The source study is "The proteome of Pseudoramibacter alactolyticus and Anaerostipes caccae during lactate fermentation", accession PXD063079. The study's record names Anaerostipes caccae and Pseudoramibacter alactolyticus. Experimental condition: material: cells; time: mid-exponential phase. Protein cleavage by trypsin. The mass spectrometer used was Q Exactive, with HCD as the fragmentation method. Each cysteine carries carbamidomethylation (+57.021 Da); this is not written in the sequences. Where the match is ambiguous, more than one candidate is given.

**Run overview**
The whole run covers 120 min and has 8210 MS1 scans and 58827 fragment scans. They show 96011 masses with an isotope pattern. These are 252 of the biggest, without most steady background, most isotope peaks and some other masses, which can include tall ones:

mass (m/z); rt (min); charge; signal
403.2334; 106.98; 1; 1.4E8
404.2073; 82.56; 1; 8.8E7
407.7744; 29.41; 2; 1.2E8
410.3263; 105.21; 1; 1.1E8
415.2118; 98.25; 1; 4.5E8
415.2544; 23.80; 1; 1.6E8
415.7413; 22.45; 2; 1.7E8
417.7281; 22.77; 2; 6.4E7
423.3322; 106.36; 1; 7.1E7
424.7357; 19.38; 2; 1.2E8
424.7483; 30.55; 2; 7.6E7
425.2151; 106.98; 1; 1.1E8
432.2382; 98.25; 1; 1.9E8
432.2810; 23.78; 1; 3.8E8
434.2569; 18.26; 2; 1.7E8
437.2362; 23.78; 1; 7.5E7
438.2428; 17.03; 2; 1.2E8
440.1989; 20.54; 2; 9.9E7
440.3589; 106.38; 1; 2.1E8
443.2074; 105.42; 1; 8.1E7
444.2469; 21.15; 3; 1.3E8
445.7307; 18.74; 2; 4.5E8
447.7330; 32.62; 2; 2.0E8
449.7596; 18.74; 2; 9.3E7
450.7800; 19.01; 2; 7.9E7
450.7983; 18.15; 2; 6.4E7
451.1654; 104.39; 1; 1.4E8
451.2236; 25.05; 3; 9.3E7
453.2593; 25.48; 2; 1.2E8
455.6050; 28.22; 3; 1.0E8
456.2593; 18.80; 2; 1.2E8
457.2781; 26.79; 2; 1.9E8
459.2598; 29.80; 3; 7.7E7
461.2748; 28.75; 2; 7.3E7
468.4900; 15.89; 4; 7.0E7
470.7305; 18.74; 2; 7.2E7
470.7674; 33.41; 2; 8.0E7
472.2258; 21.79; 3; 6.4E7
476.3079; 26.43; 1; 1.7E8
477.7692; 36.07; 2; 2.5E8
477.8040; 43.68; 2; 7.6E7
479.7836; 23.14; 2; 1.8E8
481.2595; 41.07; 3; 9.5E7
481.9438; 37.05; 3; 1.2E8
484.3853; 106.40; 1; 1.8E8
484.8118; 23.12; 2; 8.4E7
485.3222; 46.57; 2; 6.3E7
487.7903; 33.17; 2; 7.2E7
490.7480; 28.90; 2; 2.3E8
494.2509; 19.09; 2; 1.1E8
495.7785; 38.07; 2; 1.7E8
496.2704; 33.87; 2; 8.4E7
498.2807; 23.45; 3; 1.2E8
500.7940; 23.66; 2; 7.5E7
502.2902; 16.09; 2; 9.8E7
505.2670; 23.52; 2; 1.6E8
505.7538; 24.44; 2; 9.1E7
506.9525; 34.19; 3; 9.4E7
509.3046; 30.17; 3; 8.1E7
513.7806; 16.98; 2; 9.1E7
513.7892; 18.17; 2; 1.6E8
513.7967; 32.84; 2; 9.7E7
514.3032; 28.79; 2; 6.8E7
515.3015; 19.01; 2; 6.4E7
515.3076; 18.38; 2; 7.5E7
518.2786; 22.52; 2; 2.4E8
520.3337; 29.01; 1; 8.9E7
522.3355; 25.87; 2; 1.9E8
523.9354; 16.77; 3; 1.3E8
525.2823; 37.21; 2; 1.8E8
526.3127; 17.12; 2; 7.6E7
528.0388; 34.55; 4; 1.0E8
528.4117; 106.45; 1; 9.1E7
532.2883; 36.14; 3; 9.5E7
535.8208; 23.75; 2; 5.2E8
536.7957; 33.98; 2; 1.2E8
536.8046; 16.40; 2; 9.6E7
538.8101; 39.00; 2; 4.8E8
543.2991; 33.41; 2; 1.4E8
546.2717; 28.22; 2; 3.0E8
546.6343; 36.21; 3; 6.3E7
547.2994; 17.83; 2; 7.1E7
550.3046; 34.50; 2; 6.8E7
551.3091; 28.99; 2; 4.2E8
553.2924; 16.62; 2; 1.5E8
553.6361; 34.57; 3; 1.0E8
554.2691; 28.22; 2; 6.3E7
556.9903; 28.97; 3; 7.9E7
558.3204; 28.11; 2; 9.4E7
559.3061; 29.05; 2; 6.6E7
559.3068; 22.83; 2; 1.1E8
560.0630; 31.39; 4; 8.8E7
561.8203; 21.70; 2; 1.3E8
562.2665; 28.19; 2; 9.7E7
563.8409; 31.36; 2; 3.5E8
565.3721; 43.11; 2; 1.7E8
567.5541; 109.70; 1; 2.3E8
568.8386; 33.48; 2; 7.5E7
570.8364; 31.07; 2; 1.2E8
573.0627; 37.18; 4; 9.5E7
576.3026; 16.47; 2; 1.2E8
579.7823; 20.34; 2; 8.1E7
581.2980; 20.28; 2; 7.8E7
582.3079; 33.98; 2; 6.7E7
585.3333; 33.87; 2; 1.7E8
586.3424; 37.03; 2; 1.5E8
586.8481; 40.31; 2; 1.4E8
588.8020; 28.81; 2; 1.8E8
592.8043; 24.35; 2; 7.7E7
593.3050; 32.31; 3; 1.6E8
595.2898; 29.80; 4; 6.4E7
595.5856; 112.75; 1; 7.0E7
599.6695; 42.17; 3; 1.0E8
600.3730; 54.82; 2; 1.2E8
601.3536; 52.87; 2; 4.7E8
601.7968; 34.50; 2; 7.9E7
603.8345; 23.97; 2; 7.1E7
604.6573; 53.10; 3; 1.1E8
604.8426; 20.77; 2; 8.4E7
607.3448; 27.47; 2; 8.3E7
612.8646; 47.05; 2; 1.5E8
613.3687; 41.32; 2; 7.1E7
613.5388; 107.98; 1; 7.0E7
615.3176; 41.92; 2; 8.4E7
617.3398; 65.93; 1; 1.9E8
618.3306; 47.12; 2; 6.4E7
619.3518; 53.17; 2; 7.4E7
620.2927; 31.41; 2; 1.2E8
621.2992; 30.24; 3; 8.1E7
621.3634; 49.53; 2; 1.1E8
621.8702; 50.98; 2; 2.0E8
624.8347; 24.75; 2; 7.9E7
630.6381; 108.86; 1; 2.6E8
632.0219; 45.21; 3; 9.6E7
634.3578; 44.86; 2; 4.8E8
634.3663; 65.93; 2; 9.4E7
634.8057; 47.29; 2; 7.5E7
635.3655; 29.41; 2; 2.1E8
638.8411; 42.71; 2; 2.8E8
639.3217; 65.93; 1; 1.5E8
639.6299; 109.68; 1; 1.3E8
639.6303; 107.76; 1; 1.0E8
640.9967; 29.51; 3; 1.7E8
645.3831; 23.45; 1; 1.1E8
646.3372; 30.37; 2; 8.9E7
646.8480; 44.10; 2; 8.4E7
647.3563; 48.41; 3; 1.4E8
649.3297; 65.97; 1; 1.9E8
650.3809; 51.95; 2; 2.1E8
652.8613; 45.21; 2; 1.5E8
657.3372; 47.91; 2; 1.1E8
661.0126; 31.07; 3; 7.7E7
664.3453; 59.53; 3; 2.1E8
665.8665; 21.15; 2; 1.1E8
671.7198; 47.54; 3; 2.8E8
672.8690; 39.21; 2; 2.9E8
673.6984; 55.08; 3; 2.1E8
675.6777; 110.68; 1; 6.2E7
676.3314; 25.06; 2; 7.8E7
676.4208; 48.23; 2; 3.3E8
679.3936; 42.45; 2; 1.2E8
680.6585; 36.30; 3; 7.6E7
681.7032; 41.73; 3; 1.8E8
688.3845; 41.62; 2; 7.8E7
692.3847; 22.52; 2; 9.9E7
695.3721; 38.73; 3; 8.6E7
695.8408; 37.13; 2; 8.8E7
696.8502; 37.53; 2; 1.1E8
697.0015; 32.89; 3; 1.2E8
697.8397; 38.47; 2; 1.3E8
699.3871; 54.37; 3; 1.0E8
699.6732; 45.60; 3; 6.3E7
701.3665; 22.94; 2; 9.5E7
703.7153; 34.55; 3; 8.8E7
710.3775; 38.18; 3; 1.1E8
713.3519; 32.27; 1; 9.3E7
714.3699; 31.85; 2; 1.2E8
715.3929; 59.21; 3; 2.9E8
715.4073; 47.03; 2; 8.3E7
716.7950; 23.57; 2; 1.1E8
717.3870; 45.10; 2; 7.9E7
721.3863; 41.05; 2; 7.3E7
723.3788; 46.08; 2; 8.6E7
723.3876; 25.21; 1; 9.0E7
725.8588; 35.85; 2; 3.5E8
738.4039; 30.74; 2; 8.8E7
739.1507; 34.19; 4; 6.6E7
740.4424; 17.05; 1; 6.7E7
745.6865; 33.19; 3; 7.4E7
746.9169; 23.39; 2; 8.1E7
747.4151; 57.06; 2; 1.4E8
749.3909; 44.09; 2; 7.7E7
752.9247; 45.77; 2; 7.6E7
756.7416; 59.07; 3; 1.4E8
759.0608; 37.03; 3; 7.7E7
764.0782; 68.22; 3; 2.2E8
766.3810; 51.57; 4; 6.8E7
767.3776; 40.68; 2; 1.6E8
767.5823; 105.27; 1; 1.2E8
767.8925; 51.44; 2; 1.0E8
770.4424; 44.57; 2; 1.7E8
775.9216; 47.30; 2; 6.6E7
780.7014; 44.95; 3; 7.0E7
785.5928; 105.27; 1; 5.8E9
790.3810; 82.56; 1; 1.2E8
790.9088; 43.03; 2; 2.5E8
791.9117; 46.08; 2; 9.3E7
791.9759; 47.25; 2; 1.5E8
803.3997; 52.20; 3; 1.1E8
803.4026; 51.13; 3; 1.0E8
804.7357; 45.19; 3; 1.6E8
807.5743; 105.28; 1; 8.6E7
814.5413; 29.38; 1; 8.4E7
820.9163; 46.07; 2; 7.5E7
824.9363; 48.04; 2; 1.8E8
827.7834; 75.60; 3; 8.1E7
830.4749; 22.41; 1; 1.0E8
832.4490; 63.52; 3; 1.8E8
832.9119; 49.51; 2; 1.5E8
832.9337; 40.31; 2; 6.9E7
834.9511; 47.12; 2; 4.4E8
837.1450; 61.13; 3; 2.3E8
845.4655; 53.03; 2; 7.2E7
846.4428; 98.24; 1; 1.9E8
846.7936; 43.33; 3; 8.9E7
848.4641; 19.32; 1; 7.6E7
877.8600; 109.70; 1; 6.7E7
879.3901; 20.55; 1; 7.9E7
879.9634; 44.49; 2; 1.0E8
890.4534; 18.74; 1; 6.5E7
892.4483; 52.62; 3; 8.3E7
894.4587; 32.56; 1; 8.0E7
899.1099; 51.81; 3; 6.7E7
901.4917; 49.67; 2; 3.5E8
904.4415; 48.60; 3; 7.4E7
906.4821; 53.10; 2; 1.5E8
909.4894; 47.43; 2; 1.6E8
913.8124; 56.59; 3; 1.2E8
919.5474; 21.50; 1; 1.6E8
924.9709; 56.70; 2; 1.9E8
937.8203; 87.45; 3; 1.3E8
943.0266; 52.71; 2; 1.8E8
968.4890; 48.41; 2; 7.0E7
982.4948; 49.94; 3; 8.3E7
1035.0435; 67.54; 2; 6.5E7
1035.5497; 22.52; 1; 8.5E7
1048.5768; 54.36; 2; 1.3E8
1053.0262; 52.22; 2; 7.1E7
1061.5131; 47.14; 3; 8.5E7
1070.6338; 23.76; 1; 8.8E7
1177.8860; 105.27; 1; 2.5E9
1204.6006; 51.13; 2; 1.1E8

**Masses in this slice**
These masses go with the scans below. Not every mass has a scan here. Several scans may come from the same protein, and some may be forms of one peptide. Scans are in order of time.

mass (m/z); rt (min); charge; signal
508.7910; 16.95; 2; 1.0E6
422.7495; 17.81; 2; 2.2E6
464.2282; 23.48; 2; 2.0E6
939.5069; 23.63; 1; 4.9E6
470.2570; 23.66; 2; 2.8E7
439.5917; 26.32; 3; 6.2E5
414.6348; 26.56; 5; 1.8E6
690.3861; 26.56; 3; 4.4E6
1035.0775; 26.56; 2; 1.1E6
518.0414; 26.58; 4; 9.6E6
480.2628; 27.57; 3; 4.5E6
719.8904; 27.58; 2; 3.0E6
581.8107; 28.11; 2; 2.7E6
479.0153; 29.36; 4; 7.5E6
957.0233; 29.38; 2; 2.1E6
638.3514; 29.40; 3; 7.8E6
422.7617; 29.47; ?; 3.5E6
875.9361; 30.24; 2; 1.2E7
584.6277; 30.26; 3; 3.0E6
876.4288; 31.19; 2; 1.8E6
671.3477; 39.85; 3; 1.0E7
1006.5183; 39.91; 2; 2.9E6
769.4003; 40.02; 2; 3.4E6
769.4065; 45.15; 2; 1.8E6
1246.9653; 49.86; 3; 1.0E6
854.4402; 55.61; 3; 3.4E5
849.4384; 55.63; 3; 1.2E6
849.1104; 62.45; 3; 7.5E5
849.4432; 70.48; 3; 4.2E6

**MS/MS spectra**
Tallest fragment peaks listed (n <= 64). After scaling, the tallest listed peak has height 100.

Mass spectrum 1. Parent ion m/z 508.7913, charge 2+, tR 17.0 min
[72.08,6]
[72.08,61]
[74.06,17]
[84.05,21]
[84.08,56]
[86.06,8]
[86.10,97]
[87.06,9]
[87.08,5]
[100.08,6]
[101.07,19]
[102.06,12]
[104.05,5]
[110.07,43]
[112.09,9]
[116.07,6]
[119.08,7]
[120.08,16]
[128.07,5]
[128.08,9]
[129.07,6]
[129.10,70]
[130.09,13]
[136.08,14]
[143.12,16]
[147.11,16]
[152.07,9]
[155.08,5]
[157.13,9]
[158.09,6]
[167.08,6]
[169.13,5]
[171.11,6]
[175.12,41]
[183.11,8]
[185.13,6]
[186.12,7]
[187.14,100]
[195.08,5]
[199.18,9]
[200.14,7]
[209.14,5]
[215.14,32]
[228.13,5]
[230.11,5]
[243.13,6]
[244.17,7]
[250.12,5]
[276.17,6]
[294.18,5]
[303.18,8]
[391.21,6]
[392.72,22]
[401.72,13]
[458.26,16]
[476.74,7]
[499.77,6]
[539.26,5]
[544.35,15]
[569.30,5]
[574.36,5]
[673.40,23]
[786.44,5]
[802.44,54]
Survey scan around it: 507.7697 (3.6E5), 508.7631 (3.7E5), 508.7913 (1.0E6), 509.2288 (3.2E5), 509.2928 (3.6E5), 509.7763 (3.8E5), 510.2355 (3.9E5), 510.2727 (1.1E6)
Marked peaks: y1 = 175.12, y2 = 303.18, y4 = 544.35, y5 = 673.40, y6 = 802.44, y6++ = 401.72, y7++ = 458.26, b2 = 215.14, y1-NH3 = 158.09, y6-H2O++ = 392.72, a1 = 74.06, a2 = 187.14, int LE = 243.13, imm. E-H2O = 84.05, imm. K-NH3 = 84.08, imm. L/I = 86.10, imm. Q = 101.07, imm. E = 102.06, imm. R-NH3 = 112.09
Proposed peptide: TLEELKQR
Match confidence: confident, 99%
Protein: FAD dependent oxidoreductase (ANACAC_02731, B0MGL3, Anaerostipes caccae)

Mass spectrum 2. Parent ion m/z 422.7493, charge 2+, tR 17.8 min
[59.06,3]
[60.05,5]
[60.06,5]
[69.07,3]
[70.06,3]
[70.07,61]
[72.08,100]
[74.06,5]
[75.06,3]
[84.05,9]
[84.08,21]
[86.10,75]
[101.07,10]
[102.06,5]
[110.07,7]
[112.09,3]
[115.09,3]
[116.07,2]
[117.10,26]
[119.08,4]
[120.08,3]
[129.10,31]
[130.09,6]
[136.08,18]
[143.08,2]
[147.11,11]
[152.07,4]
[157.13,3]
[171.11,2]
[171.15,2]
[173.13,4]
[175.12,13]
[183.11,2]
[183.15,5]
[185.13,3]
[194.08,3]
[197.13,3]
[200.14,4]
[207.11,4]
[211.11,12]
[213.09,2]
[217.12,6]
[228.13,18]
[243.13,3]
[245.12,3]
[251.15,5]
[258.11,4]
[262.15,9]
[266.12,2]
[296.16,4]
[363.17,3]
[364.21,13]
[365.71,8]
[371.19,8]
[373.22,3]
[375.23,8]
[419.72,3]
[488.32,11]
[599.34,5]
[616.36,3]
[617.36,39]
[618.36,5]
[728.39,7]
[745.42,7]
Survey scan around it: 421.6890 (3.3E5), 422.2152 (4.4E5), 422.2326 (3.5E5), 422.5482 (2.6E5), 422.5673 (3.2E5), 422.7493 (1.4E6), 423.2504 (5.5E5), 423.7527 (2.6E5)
Marked peaks: y1 = 175.12, y2 = 262.15, y3 = 375.23, y4 = 488.32, y5 = 617.36, y6 = 745.42, y6++ = 373.22, b2 = 228.13, y2-NH3 = 245.12, y5-H2O = 599.34, y6-NH3 = 728.39, y6-H2O++ = 364.21, b2-NH3 = 211.11, a2 = 200.14, int EI = 243.13, int QE = 258.11, int QEI = 371.19, imm. S = 60.05, imm. V = 72.08, imm. E-H2O = 84.05, imm. L/I = 86.10, imm. Q = 101.07, imm. E = 102.06, imm. R-NH3 = 112.09
Proposed peptide: VQEIISR
Match confidence: confident, 99%
Protein: FAD dependent oxidoreductase (ANACAC_02731, B0MGL3, Anaerostipes caccae)

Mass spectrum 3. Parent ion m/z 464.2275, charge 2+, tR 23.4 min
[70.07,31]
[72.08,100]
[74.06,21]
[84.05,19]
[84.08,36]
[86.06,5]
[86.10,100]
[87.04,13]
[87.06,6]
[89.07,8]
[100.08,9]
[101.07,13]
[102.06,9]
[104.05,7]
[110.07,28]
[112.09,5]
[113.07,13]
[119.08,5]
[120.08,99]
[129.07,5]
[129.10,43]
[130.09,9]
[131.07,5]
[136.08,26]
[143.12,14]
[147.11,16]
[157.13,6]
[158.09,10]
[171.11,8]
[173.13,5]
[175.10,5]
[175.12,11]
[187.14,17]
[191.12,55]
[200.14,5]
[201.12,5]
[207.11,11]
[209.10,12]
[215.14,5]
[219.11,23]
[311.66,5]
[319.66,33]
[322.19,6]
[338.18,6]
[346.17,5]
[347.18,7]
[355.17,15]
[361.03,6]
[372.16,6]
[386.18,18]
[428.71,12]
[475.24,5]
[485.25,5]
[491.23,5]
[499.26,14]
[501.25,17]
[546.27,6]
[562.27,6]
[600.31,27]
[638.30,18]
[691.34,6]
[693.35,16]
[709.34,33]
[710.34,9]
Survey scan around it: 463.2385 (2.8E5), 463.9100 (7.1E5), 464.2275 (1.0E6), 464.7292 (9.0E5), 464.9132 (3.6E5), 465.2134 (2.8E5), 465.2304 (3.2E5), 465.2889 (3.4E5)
Marked peaks: y2 = 322.19, y3 = 485.25, y4 = 638.30, y4++ = 319.66, y5 = 709.34, y5++ = 355.17, y6++ = 428.71, b2 = 219.11, a2 = 191.12, imm. H = 110.07, imm. R-NH3 = 112.09, imm. F = 120.08, imm. Y = 136.08
Proposed peptide: AFAH(+15.99)YRF
Match confidence: leaning, 65%
Alternatives: none of these (doubtful, 35%)
Protein: Small ribosomal subunit protein uS7 (rpsG, B0MHE8, Anaerostipes caccae), if the peptide is right

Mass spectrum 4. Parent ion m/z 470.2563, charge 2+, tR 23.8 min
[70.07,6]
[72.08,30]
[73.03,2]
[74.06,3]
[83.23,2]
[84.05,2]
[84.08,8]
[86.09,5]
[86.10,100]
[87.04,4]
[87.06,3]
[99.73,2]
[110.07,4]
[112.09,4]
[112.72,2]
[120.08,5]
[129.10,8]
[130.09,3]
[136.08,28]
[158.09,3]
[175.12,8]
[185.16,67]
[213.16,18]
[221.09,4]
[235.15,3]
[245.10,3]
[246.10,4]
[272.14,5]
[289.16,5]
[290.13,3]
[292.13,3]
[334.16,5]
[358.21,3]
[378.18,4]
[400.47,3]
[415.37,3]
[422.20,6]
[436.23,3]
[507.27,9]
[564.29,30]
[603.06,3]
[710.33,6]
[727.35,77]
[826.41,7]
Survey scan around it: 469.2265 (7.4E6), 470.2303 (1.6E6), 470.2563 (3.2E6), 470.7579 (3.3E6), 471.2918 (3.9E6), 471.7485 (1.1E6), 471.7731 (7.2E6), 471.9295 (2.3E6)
Marked peaks: y1 = 175.12, y2 = 289.16, y3 = 436.23, y4 = 507.27, y5 = 564.29, y6 = 727.35, b2 = 213.16, y1-NH3 = 158.09, y2-NH3 = 272.14, y6-NH3 = 710.33, b3-H2O = 358.21, a2 = 185.16, int YG = 221.09, int YGA = 292.13, imm. V = 72.08, imm. L/I = 86.10, imm. N = 87.06, imm. R-NH3 = 112.09, imm. F = 120.08, imm. Y = 136.08
Proposed peptide: IVYGAFNR
Match confidence: confident, 99%
Protein: Small ribosomal subunit protein uS7 (rpsG, B0MHE8, Anaerostipes caccae)

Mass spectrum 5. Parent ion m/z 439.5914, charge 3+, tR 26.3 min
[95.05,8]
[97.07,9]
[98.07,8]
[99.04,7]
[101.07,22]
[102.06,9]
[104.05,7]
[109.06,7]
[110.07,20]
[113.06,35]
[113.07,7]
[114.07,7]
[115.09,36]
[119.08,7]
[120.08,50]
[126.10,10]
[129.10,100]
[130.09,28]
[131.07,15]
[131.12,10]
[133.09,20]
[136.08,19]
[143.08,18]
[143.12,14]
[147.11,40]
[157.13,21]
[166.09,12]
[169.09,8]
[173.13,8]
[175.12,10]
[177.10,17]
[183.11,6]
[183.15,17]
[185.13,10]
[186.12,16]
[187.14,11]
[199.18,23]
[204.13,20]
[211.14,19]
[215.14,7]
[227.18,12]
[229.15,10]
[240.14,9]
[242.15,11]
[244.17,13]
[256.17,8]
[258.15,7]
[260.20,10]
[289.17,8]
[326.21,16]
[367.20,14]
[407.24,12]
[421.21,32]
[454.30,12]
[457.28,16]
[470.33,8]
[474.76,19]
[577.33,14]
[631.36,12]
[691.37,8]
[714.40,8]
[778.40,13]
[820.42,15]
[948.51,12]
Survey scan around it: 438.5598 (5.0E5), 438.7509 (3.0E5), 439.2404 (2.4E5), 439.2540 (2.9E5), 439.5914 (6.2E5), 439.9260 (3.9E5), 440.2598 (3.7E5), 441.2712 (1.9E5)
Marked peaks: y1 = 147.11, y2 = 204.13, y3 = 367.20, y5 = 577.33, y5++ = 289.17, y6 = 691.37, y7 = 820.42, y8 = 948.51, y8++ = 474.76, b2 = 143.08, b3 = 256.17, y1-H2O = 129.10, y1-NH3 = 130.09, y2-H2O = 186.12, a2 = 115.09, imm. E = 102.06, imm. Y = 136.08
Proposed peptide: AALIKENPLYGK
Match confidence: confident, 99%
Protein: FAD dependent oxidoreductase (ANACAC_02731, B0MGL3, Anaerostipes caccae)

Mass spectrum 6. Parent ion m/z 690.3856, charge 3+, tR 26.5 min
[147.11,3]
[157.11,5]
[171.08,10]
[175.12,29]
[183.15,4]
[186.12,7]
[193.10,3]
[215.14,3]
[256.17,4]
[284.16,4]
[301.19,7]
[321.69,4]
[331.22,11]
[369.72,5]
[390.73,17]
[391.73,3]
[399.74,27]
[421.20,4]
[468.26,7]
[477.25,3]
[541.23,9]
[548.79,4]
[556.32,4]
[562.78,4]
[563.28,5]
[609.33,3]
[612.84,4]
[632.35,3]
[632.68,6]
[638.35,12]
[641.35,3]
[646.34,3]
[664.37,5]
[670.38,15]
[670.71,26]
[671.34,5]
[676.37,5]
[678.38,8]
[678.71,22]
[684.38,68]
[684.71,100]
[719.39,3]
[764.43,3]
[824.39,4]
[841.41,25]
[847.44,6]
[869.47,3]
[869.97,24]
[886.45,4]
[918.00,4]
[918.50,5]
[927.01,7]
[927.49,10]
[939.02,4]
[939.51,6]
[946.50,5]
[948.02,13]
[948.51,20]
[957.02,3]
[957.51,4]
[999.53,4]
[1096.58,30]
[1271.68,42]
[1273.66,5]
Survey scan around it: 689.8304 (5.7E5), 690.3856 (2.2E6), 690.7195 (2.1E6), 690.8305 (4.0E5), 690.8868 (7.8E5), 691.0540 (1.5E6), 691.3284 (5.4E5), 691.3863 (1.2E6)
Marked peaks: y1 = 175.12, y2 = 331.22, y6++ = 399.74, y17++ = 957.02, y17+++ = 638.35, b6 = 556.32, b8 = 847.44, b12 = 1271.68, b16++ = 869.97, b17++ = 948.02, y1-H2O = 157.11, y6-H2O++ = 390.73, y17-NH3++ = 948.51, b17-H2O++ = 939.02, b17-NH3++ = 939.51, parent-H2O+++ = 684.38, parent-NH3+++ = 684.71, int DVRP = 468.26
Proposed peptide: RIGGATYQVPIDVRPDRR
Match confidence: fairly confident, 90%
Protein: Small ribosomal subunit protein uS7 (rpsG, B0MHE8, Anaerostipes caccae)

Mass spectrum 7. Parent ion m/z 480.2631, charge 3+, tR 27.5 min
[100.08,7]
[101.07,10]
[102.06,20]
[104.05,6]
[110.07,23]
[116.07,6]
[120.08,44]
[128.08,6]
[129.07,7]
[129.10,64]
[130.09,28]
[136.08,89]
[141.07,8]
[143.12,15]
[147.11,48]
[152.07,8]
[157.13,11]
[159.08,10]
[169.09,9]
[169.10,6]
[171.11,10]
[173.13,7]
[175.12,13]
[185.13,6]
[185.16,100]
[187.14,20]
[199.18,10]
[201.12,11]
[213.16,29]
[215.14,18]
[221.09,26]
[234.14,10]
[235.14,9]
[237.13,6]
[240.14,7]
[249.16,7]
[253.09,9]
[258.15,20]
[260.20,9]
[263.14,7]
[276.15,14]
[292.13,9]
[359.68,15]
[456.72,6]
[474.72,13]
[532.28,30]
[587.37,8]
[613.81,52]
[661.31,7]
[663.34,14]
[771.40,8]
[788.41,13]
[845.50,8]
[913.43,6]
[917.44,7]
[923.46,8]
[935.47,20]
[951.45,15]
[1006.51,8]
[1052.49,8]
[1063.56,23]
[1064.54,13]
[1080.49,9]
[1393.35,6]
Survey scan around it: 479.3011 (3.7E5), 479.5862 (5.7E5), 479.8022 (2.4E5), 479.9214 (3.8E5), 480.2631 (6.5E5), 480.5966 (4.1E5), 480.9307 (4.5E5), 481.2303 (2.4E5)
Marked peaks: y1 = 147.11, y2 = 276.15, y9 = 1063.56, y9++ = 532.28, y10++ = 613.81, y11++ = 663.34, b2 = 213.16, y1-H2O = 129.10, y1-NH3 = 130.09, y2-H2O = 258.15, y6-NH3 = 771.40, a2 = 185.16, int GA-CO = 101.07, int GA = 129.07, int YG = 221.09, int VY-CO = 235.14, int VY = 263.14, int YGA = 292.13, imm. E = 102.06, imm. F = 120.08, imm. Y = 136.08
Proposed peptide: IVYGAFNRIEEK
Match confidence: fairly confident, 90%
Protein: Small ribosomal subunit protein uS7 (rpsG, B0MHE8, Anaerostipes caccae)

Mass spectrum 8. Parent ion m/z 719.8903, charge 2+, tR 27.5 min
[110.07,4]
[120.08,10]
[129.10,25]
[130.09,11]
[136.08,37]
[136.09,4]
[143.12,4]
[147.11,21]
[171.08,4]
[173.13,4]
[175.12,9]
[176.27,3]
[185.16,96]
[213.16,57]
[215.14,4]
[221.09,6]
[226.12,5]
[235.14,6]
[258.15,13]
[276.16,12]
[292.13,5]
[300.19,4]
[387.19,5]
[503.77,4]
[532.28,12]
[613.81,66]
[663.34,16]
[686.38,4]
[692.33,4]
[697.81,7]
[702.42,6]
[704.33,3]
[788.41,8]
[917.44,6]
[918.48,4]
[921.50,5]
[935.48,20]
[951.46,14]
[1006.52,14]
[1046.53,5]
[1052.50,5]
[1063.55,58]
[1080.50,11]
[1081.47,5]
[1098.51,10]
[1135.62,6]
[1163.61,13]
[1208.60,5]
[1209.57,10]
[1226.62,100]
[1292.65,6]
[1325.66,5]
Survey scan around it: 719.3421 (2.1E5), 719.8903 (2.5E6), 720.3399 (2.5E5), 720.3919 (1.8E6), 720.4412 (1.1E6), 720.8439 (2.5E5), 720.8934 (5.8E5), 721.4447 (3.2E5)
The same neutral mass as scan 7, at another charge and at about the same time. Shared peaks include that scan's b2, y1, y2, y9, y9++, y10++ and y11++.
Marked peaks: y1 = 147.11, y2 = 276.16, y6 = 788.41, y7 = 935.48, y8 = 1006.52, y8++ = 503.77, y9 = 1063.55, y9++ = 532.28, y10 = 1226.62, y10++ = 613.81, y11++ = 663.34, b2 = 213.16, b8 = 921.50, b10 = 1163.61, b11 = 1292.65, y1-H2O = 129.10, y1-NH3 = 130.09, y2-H2O = 258.15, y3-H2O = 387.19, y7-NH3 = 918.48, y9-NH3 = 1046.53, y10-H2O = 1208.60, y10-NH3 = 1209.57, a2 = 185.16, a10 = 1135.62, int YG = 221.09, int YGA = 292.13, imm. F = 120.08, imm. Y = 136.08
Proposed peptide: IVYGAFNRIEEK
Match confidence: confident, 99%
Protein: Small ribosomal subunit protein uS7 (rpsG, B0MHE8, Anaerostipes caccae)

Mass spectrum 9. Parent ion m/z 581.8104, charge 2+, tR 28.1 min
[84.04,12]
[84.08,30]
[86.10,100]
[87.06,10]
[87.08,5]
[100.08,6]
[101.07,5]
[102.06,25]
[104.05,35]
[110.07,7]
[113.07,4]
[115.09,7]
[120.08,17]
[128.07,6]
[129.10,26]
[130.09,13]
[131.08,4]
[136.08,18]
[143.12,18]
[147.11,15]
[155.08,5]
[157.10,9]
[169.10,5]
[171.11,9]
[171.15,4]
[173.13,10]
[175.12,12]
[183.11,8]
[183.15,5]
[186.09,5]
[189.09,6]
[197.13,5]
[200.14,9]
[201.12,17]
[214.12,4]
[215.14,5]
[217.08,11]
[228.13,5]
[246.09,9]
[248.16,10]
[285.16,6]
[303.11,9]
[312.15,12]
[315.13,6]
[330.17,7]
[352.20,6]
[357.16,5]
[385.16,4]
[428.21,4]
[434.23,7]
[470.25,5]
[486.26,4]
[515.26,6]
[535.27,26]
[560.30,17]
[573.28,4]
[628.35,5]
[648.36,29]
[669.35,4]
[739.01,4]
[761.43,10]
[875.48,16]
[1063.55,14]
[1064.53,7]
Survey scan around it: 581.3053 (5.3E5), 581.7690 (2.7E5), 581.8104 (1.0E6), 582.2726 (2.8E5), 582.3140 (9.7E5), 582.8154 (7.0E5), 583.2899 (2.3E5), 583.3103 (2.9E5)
Marked peaks: y1 = 147.11, y2 = 248.16, y4 = 434.23, y5 = 535.27, y6 = 648.36, y8 = 875.48, y10 = 1063.55, b2 = 157.10, b5 = 515.26, b6 = 628.35, y1-NH3 = 130.09, b4-NH3 = 385.16, a2 = 129.10, int IT-H2O = 197.13, int NI-CO = 200.14, int IT = 215.14, int NI = 228.13, int MN = 246.09, int GMN = 303.11, imm. E-H2O = 84.04, imm. K-NH3 = 84.08, imm. L/I = 86.10, imm. N = 87.06, imm. E = 102.06, imm. M = 104.05
Proposed peptide: VGMNIITGETK
Match confidence: confident, 99%
Protein: FAD dependent oxidoreductase (ANACAC_02731, B0MGL3, Anaerostipes caccae)

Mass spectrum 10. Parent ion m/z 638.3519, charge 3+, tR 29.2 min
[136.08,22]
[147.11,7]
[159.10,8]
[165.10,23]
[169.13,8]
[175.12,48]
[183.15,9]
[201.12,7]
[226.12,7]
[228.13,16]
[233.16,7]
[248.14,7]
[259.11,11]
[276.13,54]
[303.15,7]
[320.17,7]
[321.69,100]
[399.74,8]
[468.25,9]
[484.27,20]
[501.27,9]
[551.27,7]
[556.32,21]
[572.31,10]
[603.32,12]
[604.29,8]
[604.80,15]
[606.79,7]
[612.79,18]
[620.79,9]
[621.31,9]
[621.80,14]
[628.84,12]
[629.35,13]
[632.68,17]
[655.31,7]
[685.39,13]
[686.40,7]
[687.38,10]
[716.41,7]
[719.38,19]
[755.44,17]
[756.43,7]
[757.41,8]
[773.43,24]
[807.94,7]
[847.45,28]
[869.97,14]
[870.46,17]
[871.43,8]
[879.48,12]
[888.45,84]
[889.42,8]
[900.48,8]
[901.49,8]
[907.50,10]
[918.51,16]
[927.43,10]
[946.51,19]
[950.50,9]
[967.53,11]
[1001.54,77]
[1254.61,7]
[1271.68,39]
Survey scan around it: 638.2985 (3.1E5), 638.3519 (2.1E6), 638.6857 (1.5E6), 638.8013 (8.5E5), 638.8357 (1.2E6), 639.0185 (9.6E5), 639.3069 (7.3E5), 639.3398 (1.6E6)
Compared with scan 6, this peptide measures about 156.10 Da lighter. The peaks in common include that scan's b6, b8, b12, b16++ and y1. Shifted by that mass, divided by the ion's charge: scan 6's y6++ to 321.69 (y5++ here).
Marked peaks: y1 = 175.12, y5++ = 321.69, y8 = 967.53, y8++ = 484.27, b6 = 556.32, b7 = 719.38, b8 = 847.45, b9 = 946.51, b12 = 1271.68, b16++ = 869.97, y8-NH3 = 950.50, a9 = 918.51, parent-NH3+++ = 632.68, int IGG = 228.13, imm. Y = 136.08, b16++ 13C = 870.46
Proposed peptide: RIGGATYQVPIDVRPDR
Match confidence: confident, 99%
Protein: Small ribosomal subunit protein uS7 (rpsG, B0MHE8, Anaerostipes caccae)

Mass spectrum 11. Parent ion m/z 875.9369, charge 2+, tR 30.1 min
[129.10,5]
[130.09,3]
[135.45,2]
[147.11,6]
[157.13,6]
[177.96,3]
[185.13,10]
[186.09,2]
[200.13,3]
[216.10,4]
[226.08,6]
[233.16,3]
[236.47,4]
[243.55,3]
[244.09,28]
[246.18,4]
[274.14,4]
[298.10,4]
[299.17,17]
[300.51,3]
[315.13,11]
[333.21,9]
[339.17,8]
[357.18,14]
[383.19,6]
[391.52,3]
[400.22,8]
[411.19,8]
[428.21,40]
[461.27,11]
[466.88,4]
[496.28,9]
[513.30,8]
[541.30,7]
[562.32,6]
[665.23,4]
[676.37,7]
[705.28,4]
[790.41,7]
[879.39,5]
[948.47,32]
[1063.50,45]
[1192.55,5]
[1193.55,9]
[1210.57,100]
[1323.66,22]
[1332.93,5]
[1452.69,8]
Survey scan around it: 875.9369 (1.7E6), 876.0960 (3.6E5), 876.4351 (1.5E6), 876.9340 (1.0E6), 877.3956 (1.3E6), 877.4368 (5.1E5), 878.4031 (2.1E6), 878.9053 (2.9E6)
Marked peaks: y1 = 147.11, y2 = 246.18, y3 = 333.21, y5 = 461.27, y6 = 562.32, y7 = 676.37, y8 = 790.41, y10 = 948.47, y11 = 1063.50, y12 = 1210.57, y13 = 1323.66, y14 = 1452.69, b2 = 185.13, b3 = 299.17, b4 = 428.21, b5 = 541.30, y1-H2O = 129.10, y1-NH3 = 130.09, y12-H2O = 1192.55, y12-NH3 = 1193.55, b4-NH3 = 411.19, a2 = 157.13, a4 = 400.22, a5 = 513.30, int AN = 186.09, int NT = 216.10, int NE-H2O = 226.08, int NE = 244.09, int ANE = 315.13, int NEI-H2O = 339.17, int NEI = 357.18
Proposed peptide: LANEIFDASNNTGASVK
Match confidence: confident, 99%
Protein: Small ribosomal subunit protein uS7 (rpsG, B0MHE8, Anaerostipes caccae)

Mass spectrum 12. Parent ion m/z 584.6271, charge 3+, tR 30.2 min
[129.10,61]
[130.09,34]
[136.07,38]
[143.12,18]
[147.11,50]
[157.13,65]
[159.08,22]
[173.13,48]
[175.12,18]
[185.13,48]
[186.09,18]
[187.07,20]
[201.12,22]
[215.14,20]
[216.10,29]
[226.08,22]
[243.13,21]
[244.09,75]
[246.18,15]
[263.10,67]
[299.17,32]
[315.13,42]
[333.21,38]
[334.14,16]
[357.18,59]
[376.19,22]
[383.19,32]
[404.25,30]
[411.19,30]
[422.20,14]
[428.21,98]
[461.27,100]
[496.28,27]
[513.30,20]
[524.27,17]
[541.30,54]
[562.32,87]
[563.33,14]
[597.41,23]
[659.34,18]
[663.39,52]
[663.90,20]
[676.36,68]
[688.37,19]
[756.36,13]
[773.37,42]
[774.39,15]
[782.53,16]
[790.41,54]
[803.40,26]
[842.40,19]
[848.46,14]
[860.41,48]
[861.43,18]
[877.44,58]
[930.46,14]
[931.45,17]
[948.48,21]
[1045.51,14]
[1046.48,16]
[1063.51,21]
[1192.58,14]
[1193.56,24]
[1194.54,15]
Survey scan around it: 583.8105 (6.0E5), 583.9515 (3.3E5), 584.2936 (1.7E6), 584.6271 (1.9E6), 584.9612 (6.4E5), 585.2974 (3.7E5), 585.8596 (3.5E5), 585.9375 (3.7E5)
Marked peaks: y1 = 147.11, y2 = 246.18, y3 = 333.21, y4 = 404.25, y5 = 461.27, y6 = 562.32, y7 = 676.36, y8 = 790.41, y9 = 877.44, y10 = 948.48, y11 = 1063.51, b2 = 185.13, b3 = 299.17, b4 = 428.21, b5 = 541.30, b6 = 688.37, b7 = 803.40, y1-H2O = 129.10, y1-NH3 = 130.09, y7-NH3 = 659.34, y8-NH3 = 773.37, y9-NH3 = 860.41, y10-H2O = 930.46, y10-NH3 = 931.45, y11-NH3 = 1046.48, b4-NH3 = 411.19, b5-NH3 = 524.27, a2 = 157.13, a5 = 513.30, int AS = 159.08, int AN = 186.09, int DA = 187.07, int EI-CO = 215.14, int NT = 216.10, int NE-H2O = 226.08, int EI = 243.13, int NE = 244.09, int FD = 263.10, int ANE = 315.13, int FDA = 334.14, int NEI = 357.18, int IFD = 376.19
Proposed peptide: LANEIFDASNNTGASVK as its M+1 isotope
Match confidence: confident, 99%
Protein: Small ribosomal subunit protein uS7 (rpsG, B0MHE8, Anaerostipes caccae)

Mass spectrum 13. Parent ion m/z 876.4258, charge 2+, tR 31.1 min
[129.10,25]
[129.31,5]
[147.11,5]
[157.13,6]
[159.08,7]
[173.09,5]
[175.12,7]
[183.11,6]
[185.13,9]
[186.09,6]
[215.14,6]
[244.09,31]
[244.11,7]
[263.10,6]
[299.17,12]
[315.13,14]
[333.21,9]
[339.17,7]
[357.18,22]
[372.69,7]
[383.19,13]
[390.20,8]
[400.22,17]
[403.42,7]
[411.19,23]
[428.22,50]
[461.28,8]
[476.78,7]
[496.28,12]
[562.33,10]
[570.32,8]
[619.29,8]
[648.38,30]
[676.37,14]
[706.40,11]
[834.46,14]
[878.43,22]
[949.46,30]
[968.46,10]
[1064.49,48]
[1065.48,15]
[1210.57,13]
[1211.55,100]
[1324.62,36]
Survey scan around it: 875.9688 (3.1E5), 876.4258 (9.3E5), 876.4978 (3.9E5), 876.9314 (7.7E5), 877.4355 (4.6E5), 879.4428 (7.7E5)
Compared with scan 11, this peptide measures about 0.98 Da heavier. Recurring here: scan 11's b2, b3, b4, y1, y3, y5, y6 and y7. Shifted by that mass: scan 11's y10 to 949.46, y11 to 1064.49, y12 to 1211.55, y13 to 1324.62.
Marked peaks: y1 = 147.11, y3 = 333.21, y5 = 461.28, y6 = 562.33, y7 = 676.37, y9 = 878.43, y10 = 949.46, y11 = 1064.49, y12 = 1211.55, y13 = 1324.62, b2 = 185.13, b3 = 299.17, b4 = 428.22, y1-H2O = 129.10, b4-NH3 = 411.19, a2 = 157.13, a4 = 400.22, int AS = 159.08, int AN = 186.09, int NE = 244.09, int FD = 263.10, int ANE = 315.13, int NEI-H2O = 339.17, int NEI = 357.18, int EIF = 390.20
Proposed peptide: LANEIFDASN(+0.98)NTGASVK
Match confidence: fairly confident, 90%
Protein: Small ribosomal subunit protein uS7 (rpsG, B0MHE8, Anaerostipes caccae)

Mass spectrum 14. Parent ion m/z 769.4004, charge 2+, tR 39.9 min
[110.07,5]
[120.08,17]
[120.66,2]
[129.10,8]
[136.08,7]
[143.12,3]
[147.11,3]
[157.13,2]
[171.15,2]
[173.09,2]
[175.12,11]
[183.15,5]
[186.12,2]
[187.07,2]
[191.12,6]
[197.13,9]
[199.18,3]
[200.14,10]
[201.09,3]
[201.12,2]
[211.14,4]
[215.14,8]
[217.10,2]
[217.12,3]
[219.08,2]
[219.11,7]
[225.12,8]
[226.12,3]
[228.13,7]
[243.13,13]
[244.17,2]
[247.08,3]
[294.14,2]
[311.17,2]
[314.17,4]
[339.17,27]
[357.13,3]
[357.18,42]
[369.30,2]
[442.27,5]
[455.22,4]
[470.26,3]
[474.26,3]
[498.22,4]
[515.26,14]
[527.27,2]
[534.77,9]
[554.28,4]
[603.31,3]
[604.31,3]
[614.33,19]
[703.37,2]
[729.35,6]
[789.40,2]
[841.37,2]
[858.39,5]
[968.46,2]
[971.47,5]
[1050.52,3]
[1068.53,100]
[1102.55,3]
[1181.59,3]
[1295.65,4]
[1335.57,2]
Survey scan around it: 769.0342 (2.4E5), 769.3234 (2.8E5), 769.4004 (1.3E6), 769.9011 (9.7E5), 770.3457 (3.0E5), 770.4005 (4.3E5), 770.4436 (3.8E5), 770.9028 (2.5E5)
Marked peaks: y1 = 175.12, y4 = 515.26, y5 = 614.33, y6 = 729.35, y7 = 858.39, y8 = 971.47, y9 = 1068.53, y9++ = 534.77, y11 = 1295.65, b2 = 243.13, b3 = 357.18, b4 = 470.26, y4-NH3 = 498.22, y7-NH3 = 841.37, y9-H2O = 1050.52, b2-H2O = 225.12, b3-H2O = 339.17, a2 = 215.14, a4 = 442.27, int IP-CO = 183.15, int VP = 197.13, int LN-CO = 200.14, int IP = 211.14, int PQ = 226.12, int LN = 228.13, int PLED = 455.22, int PLEDV = 554.28
Proposed peptide: ELNIPLEDVPQDR
Match confidence: confident, 99%
Protein: FAD dependent oxidoreductase (ANACAC_02731, B0MGL3, Anaerostipes caccae)

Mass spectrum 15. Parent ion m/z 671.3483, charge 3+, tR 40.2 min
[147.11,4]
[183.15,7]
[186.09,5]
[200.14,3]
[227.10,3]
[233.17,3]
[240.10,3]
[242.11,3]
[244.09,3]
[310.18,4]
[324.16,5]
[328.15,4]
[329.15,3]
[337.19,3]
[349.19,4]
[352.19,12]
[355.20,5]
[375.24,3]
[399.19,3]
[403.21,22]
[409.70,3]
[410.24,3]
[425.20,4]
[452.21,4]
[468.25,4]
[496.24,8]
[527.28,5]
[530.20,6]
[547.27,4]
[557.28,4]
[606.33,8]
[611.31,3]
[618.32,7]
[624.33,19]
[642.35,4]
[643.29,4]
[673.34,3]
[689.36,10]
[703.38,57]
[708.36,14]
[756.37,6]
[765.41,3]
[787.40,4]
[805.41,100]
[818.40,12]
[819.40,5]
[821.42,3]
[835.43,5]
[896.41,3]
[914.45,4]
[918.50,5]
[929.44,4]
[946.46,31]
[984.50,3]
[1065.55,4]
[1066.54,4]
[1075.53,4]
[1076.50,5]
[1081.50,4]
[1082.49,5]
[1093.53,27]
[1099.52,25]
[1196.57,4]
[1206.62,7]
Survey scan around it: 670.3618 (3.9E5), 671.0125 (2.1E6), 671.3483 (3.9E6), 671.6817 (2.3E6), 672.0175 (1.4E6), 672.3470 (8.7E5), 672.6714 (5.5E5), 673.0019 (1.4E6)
Marked peaks: y1 = 147.11, y3 = 349.19, y6 = 606.33, y7 = 703.38, y7++ = 352.19, b2 = 186.09, b10 = 984.50, b11 = 1099.52, b12 = 1196.57, y2-H2O = 200.14, b11-H2O = 1081.50, b11-NH3 = 1082.49, int PGS = 242.11, int IPGS = 355.20
Proposed peptide: ANSAIIHGGYDPIPGSLMAK
Match confidence: fairly confident, 90%
Protein: FAD dependent oxidoreductase (ANACAC_02731, B0MGL3, Anaerostipes caccae)
Apparently also in the isolation window: KFVNEAEQFIPPETAKY/3 at m/z 671.01, with y2 = 310.18, b3 = 375.24, y5 = 611.31, b5 = 618.32, b6 = 689.36, y6 = 708.36, y7 = 805.41, b7 = 818.40, y8 = 918.50, b8 = 946.46, b9 = 1093.53, b10 = 1206.62

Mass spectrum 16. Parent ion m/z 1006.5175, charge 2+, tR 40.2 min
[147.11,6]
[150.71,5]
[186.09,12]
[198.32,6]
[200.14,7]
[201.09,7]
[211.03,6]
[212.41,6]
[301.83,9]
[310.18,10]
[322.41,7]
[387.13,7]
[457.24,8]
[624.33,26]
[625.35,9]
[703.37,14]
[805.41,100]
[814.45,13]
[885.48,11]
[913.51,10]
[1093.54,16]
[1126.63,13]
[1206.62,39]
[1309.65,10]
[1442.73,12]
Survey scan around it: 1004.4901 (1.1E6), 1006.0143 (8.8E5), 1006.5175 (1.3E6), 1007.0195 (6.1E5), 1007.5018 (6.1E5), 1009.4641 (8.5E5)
The same neutral mass as scan 15, at another charge and at about the same time. Shared peaks include that scan's b2, y1 and y7.
Marked peaks: y1 = 147.11, y7 = 703.37, y9 = 913.51, y14 = 1442.73, b2 = 186.09, b5 = 457.24, b13 = 1309.65, y2-H2O = 200.14
Proposed peptide: ANSAIIHGGYDPIPGSLMAK
Match confidence: fairly confident, 90%
Protein: FAD dependent oxidoreductase (ANACAC_02731, B0MGL3, Anaerostipes caccae)

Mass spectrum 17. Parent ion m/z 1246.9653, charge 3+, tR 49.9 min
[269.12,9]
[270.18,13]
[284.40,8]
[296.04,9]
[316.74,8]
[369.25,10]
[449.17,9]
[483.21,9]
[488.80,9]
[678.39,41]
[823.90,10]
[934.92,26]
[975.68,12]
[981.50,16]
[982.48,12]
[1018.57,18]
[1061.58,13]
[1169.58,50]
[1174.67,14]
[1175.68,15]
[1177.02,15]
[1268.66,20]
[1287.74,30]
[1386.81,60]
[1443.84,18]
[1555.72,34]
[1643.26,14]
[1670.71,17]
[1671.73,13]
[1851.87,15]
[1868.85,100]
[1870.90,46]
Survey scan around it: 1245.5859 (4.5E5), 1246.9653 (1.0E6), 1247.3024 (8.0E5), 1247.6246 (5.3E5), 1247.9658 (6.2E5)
Marked peaks: y6 = 678.39, y9 = 981.50, y11 = 1169.58, y12 = 1268.66, y15 = 1555.72, y18 = 1868.85, y18++ = 934.92, b3 = 270.18, b4 = 369.25, b11 = 1061.58, b12 = 1174.67, b13 = 1287.74, b14 = 1386.81, b15 = 1443.84, int GPN = 269.12, b12 13C = 1175.68
Proposed peptide: GVLVSPTVHGNLIVGPNSQPTDGDDVSTSTDGLSFVR as its M+1 isotope
Match confidence: leaning, 75%
Alternatives: GVLVSPTVHGNLIVGPN(+0.98)SQPTDGDDVSTSTDGLSFVR (doubtful, 10%); none of these (doubtful, 15%)
The 1 Da shift has two readings: isotope or deamidation.
Protein: FAD dependent oxidoreductase (ANACAC_02731, B0MGL3, Anaerostipes caccae)

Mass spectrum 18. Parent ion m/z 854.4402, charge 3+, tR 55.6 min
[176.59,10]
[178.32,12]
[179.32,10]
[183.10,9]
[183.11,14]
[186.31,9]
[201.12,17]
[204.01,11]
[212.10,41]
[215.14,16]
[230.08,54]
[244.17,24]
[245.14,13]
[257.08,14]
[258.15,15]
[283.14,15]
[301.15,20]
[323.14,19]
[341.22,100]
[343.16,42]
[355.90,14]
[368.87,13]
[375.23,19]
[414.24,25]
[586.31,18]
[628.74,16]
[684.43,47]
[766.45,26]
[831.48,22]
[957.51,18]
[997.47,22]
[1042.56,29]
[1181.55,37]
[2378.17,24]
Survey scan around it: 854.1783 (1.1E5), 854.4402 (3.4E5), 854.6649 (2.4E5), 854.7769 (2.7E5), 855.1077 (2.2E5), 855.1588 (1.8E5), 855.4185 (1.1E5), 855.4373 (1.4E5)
Marked peaks: y3 = 375.23, y6 = 684.43, y7 = 831.48, b8 = 766.45, b10 = 1042.56, b11++ = 586.31
Proposed peptide: AGKPALEVFEEAM(+15.99)NNIM(+15.99)PVLEVK
Match confidence: fairly confident, 90%
Protein: Small ribosomal subunit protein uS7 (rpsG, B0MHE8, Anaerostipes caccae)

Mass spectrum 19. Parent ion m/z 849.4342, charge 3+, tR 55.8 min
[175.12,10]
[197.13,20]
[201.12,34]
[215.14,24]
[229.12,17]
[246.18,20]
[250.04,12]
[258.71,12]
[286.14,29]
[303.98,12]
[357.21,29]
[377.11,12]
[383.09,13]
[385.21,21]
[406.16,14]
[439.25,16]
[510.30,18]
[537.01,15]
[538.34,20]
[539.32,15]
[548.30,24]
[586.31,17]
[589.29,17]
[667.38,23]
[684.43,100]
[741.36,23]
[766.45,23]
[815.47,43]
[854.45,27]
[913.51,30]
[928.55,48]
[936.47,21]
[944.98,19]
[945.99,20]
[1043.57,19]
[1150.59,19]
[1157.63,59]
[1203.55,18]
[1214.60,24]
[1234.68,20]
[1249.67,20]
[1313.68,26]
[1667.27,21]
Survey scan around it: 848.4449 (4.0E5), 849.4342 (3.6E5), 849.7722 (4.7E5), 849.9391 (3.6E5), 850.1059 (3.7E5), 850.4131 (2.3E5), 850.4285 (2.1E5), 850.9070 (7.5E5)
Compared with scan 18, the neutral mass is about 15.02 Da lighter. The peaks in common include that scan's b8, b11++ and y6.
Marked peaks: y2 = 246.18, y6 = 684.43, y7 = 815.47, y8 = 928.55, y9 = 1043.57, y10 = 1157.63, b6 = 538.34, b7 = 667.38, b8 = 766.45, b9 = 913.51, b11++ = 586.31, y3-H2O = 357.21, int PV = 197.13, int EV-CO = 201.12, int EV = 229.12, int M(+15.99)NN(+0.98) = 377.11, int FEE = 406.16
Proposed peptide: AGKPALEVFEEAM(+15.99)NN(+0.98)IMPVLEVK
Match confidence: fairly confident, 85%
Alternatives: AGKPALEVFEEAM(+15.99)N(+0.98)NIMPVLEVK (doubtful, 5%)
Protein: Small ribosomal subunit protein uS7 (rpsG, B0MHE8, Anaerostipes caccae)

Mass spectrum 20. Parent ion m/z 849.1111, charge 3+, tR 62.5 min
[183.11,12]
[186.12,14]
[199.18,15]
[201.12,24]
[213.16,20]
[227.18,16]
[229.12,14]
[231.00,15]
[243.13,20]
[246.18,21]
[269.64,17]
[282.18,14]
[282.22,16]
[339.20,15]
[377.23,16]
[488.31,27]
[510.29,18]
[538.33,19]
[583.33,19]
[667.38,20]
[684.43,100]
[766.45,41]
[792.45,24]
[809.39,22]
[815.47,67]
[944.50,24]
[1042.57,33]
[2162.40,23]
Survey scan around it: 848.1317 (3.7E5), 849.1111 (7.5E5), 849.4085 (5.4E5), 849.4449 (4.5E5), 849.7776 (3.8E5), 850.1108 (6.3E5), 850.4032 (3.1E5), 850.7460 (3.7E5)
Relative to scan 18, the neutral mass is about 15.99 Da lighter. Recurring here: scan 18's b8, b10 and y6.
Marked peaks: y2 = 246.18, y4 = 488.31, y6 = 684.43, y7 = 815.47, b6 = 538.33, b7 = 667.38, b8 = 766.45, b10 = 1042.57, int GK = 186.12, int EV-CO = 201.12, int VL = 213.16, int EV = 229.12, int LE = 243.13, int PALEV = 510.29
Proposed peptide: AGKPALEVFEEAM(+15.99)NNIMPVLEVK
Match confidence: fairly confident, 90%
Protein: Small ribosomal subunit protein uS7 (rpsG, B0MHE8, Anaerostipes caccae)

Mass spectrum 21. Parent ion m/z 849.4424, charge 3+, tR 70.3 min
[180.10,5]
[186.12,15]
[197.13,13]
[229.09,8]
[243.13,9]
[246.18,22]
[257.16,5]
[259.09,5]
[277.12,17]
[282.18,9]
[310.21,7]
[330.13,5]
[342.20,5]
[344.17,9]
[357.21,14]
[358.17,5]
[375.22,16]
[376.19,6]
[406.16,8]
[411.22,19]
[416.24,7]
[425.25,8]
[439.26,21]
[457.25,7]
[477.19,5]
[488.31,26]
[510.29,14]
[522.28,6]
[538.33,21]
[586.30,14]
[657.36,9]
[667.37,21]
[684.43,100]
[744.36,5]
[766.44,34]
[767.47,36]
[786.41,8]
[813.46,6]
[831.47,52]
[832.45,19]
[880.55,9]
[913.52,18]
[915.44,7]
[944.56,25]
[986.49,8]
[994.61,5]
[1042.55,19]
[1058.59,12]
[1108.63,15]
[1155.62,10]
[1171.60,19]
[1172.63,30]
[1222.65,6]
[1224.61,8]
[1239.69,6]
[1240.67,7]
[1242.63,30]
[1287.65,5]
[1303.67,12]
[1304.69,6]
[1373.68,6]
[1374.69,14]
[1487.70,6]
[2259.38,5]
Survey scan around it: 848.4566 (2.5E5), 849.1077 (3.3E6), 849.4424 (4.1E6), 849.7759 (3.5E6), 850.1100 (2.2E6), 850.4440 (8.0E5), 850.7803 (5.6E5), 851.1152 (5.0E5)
Marked peaks: y2 = 246.18, y3 = 375.22, y4 = 488.31, y6 = 684.43, y7 = 831.47, y7++ = 416.24, y8 = 944.56, y9 = 1058.59, y10 = 1172.63, y11 = 1303.67, y12 = 1374.69, b3 = 257.16, b5 = 425.25, b6 = 538.33, b7 = 667.37, b8 = 766.44, b9 = 913.52, b9++ = 457.25, b10 = 1042.55, b11 = 1171.60, b11++ = 586.30, b12 = 1242.63, b13 = 1373.68, b14 = 1487.70, b14++ = 744.36, y3-H2O = 357.21, y7-CH4SO = 767.47, y7-H2O = 813.46, y8-CH4SO = 880.55, y10-CH4SO = 1108.63, y10-NH3 = 1155.62, b12-H2O = 1224.61, int GK = 186.12, int PV = 197.13, int NN = 229.09, int LE = 243.13, int EE = 259.09, int FE = 277.12, int PAL = 282.18, int PVL = 310.21, int EEA = 330.13, int M(+15.99)PV = 344.17, int FEE = 406.16, int PALE = 411.22, int PVLE = 439.26, int FEEA = 477.19, int PALEV = 510.29, int PALEVF = 657.36
Proposed peptide: AGKPALEVFEEAMNNIM(+15.99)PVLEVK as its M+1 isotope
Match confidence: confident, 99%
Protein: Small ribosomal subunit protein uS7 (rpsG, B0MHE8, Anaerostipes caccae)

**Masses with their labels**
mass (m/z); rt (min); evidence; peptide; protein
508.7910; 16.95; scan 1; TLEELKQR; FAD dependent oxidoreductase (B0MGL3)
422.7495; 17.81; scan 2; VQEIISR; FAD dependent oxidoreductase (B0MGL3)
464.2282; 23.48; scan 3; AFAH(+15.99)YRF (uncertain); rpsG, if the peptide is right
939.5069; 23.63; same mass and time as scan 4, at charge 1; IVYGAFNR; rpsG
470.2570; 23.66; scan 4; IVYGAFNR; rpsG
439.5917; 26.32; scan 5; AALIKENPLYGK; FAD dependent oxidoreductase (B0MGL3)
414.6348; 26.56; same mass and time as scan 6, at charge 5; RIGGATYQVPIDVRPDRR; rpsG
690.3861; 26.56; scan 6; RIGGATYQVPIDVRPDRR; rpsG
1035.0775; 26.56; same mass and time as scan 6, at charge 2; RIGGATYQVPIDVRPDRR; rpsG
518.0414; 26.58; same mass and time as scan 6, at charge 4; RIGGATYQVPIDVRPDRR; rpsG
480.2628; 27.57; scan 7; IVYGAFNRIEEK; rpsG
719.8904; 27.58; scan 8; IVYGAFNRIEEK; rpsG
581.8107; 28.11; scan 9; VGMNIITGETK; FAD dependent oxidoreductase (B0MGL3)
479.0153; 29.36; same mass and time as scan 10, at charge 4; RIGGATYQVPIDVRPDR; rpsG
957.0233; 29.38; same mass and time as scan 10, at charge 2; RIGGATYQVPIDVRPDR; rpsG
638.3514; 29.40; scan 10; RIGGATYQVPIDVRPDR; rpsG
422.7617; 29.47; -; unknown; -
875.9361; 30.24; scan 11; LANEIFDASNNTGASVK; rpsG
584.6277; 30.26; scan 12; LANEIFDASNNTGASVK as its M+1 isotope; rpsG
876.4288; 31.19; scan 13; LANEIFDASN(+0.98)NTGASVK; rpsG
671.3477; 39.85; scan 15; ANSAIIHGGYDPIPGSLMAK; FAD dependent oxidoreductase (B0MGL3)
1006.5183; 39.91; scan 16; ANSAIIHGGYDPIPGSLMAK; FAD dependent oxidoreductase (B0MGL3)
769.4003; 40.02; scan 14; ELNIPLEDVPQDR; FAD dependent oxidoreductase (B0MGL3)
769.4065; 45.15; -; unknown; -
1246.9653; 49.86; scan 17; GVLVSPTVHGNLIVGPNSQPTDGDDVSTSTDGLSFVR as its M+1 isotope (uncertain); FAD dependent oxidoreductase (B0MGL3)
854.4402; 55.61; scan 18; AGKPALEVFEEAM(+15.99)NNIM(+15.99)PVLEVK; rpsG
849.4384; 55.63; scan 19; AGKPALEVFEEAM(+15.99)NN(+0.98)IMPVLEVK; rpsG
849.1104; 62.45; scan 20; AGKPALEVFEEAM(+15.99)NNIMPVLEVK; rpsG
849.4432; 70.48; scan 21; AGKPALEVFEEAMNNIM(+15.99)PVLEVK as its M+1 isotope; rpsG

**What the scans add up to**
- Scans 1, 2, 5, 9, 14, 15, 16 and 17: 7 peptides of FAD dependent oxidoreductase (ANACAC_02731, B0MGL3, Anaerostipes caccae). These scans cover residues 43-62, 99-106, 250-286, 384-395 and 444-474 of its 479 residues.
- Scans 4, 6, 7, 8, 10, 11, 12, 13, 18, 19, 20 and 21: 6 peptides of Small ribosomal subunit protein uS7 (rpsG, B0MHE8, Anaerostipes caccae). These scans cover residues 61-95, 98-115 and 139-155 of its 175 residues. Scan 3 may belong here too.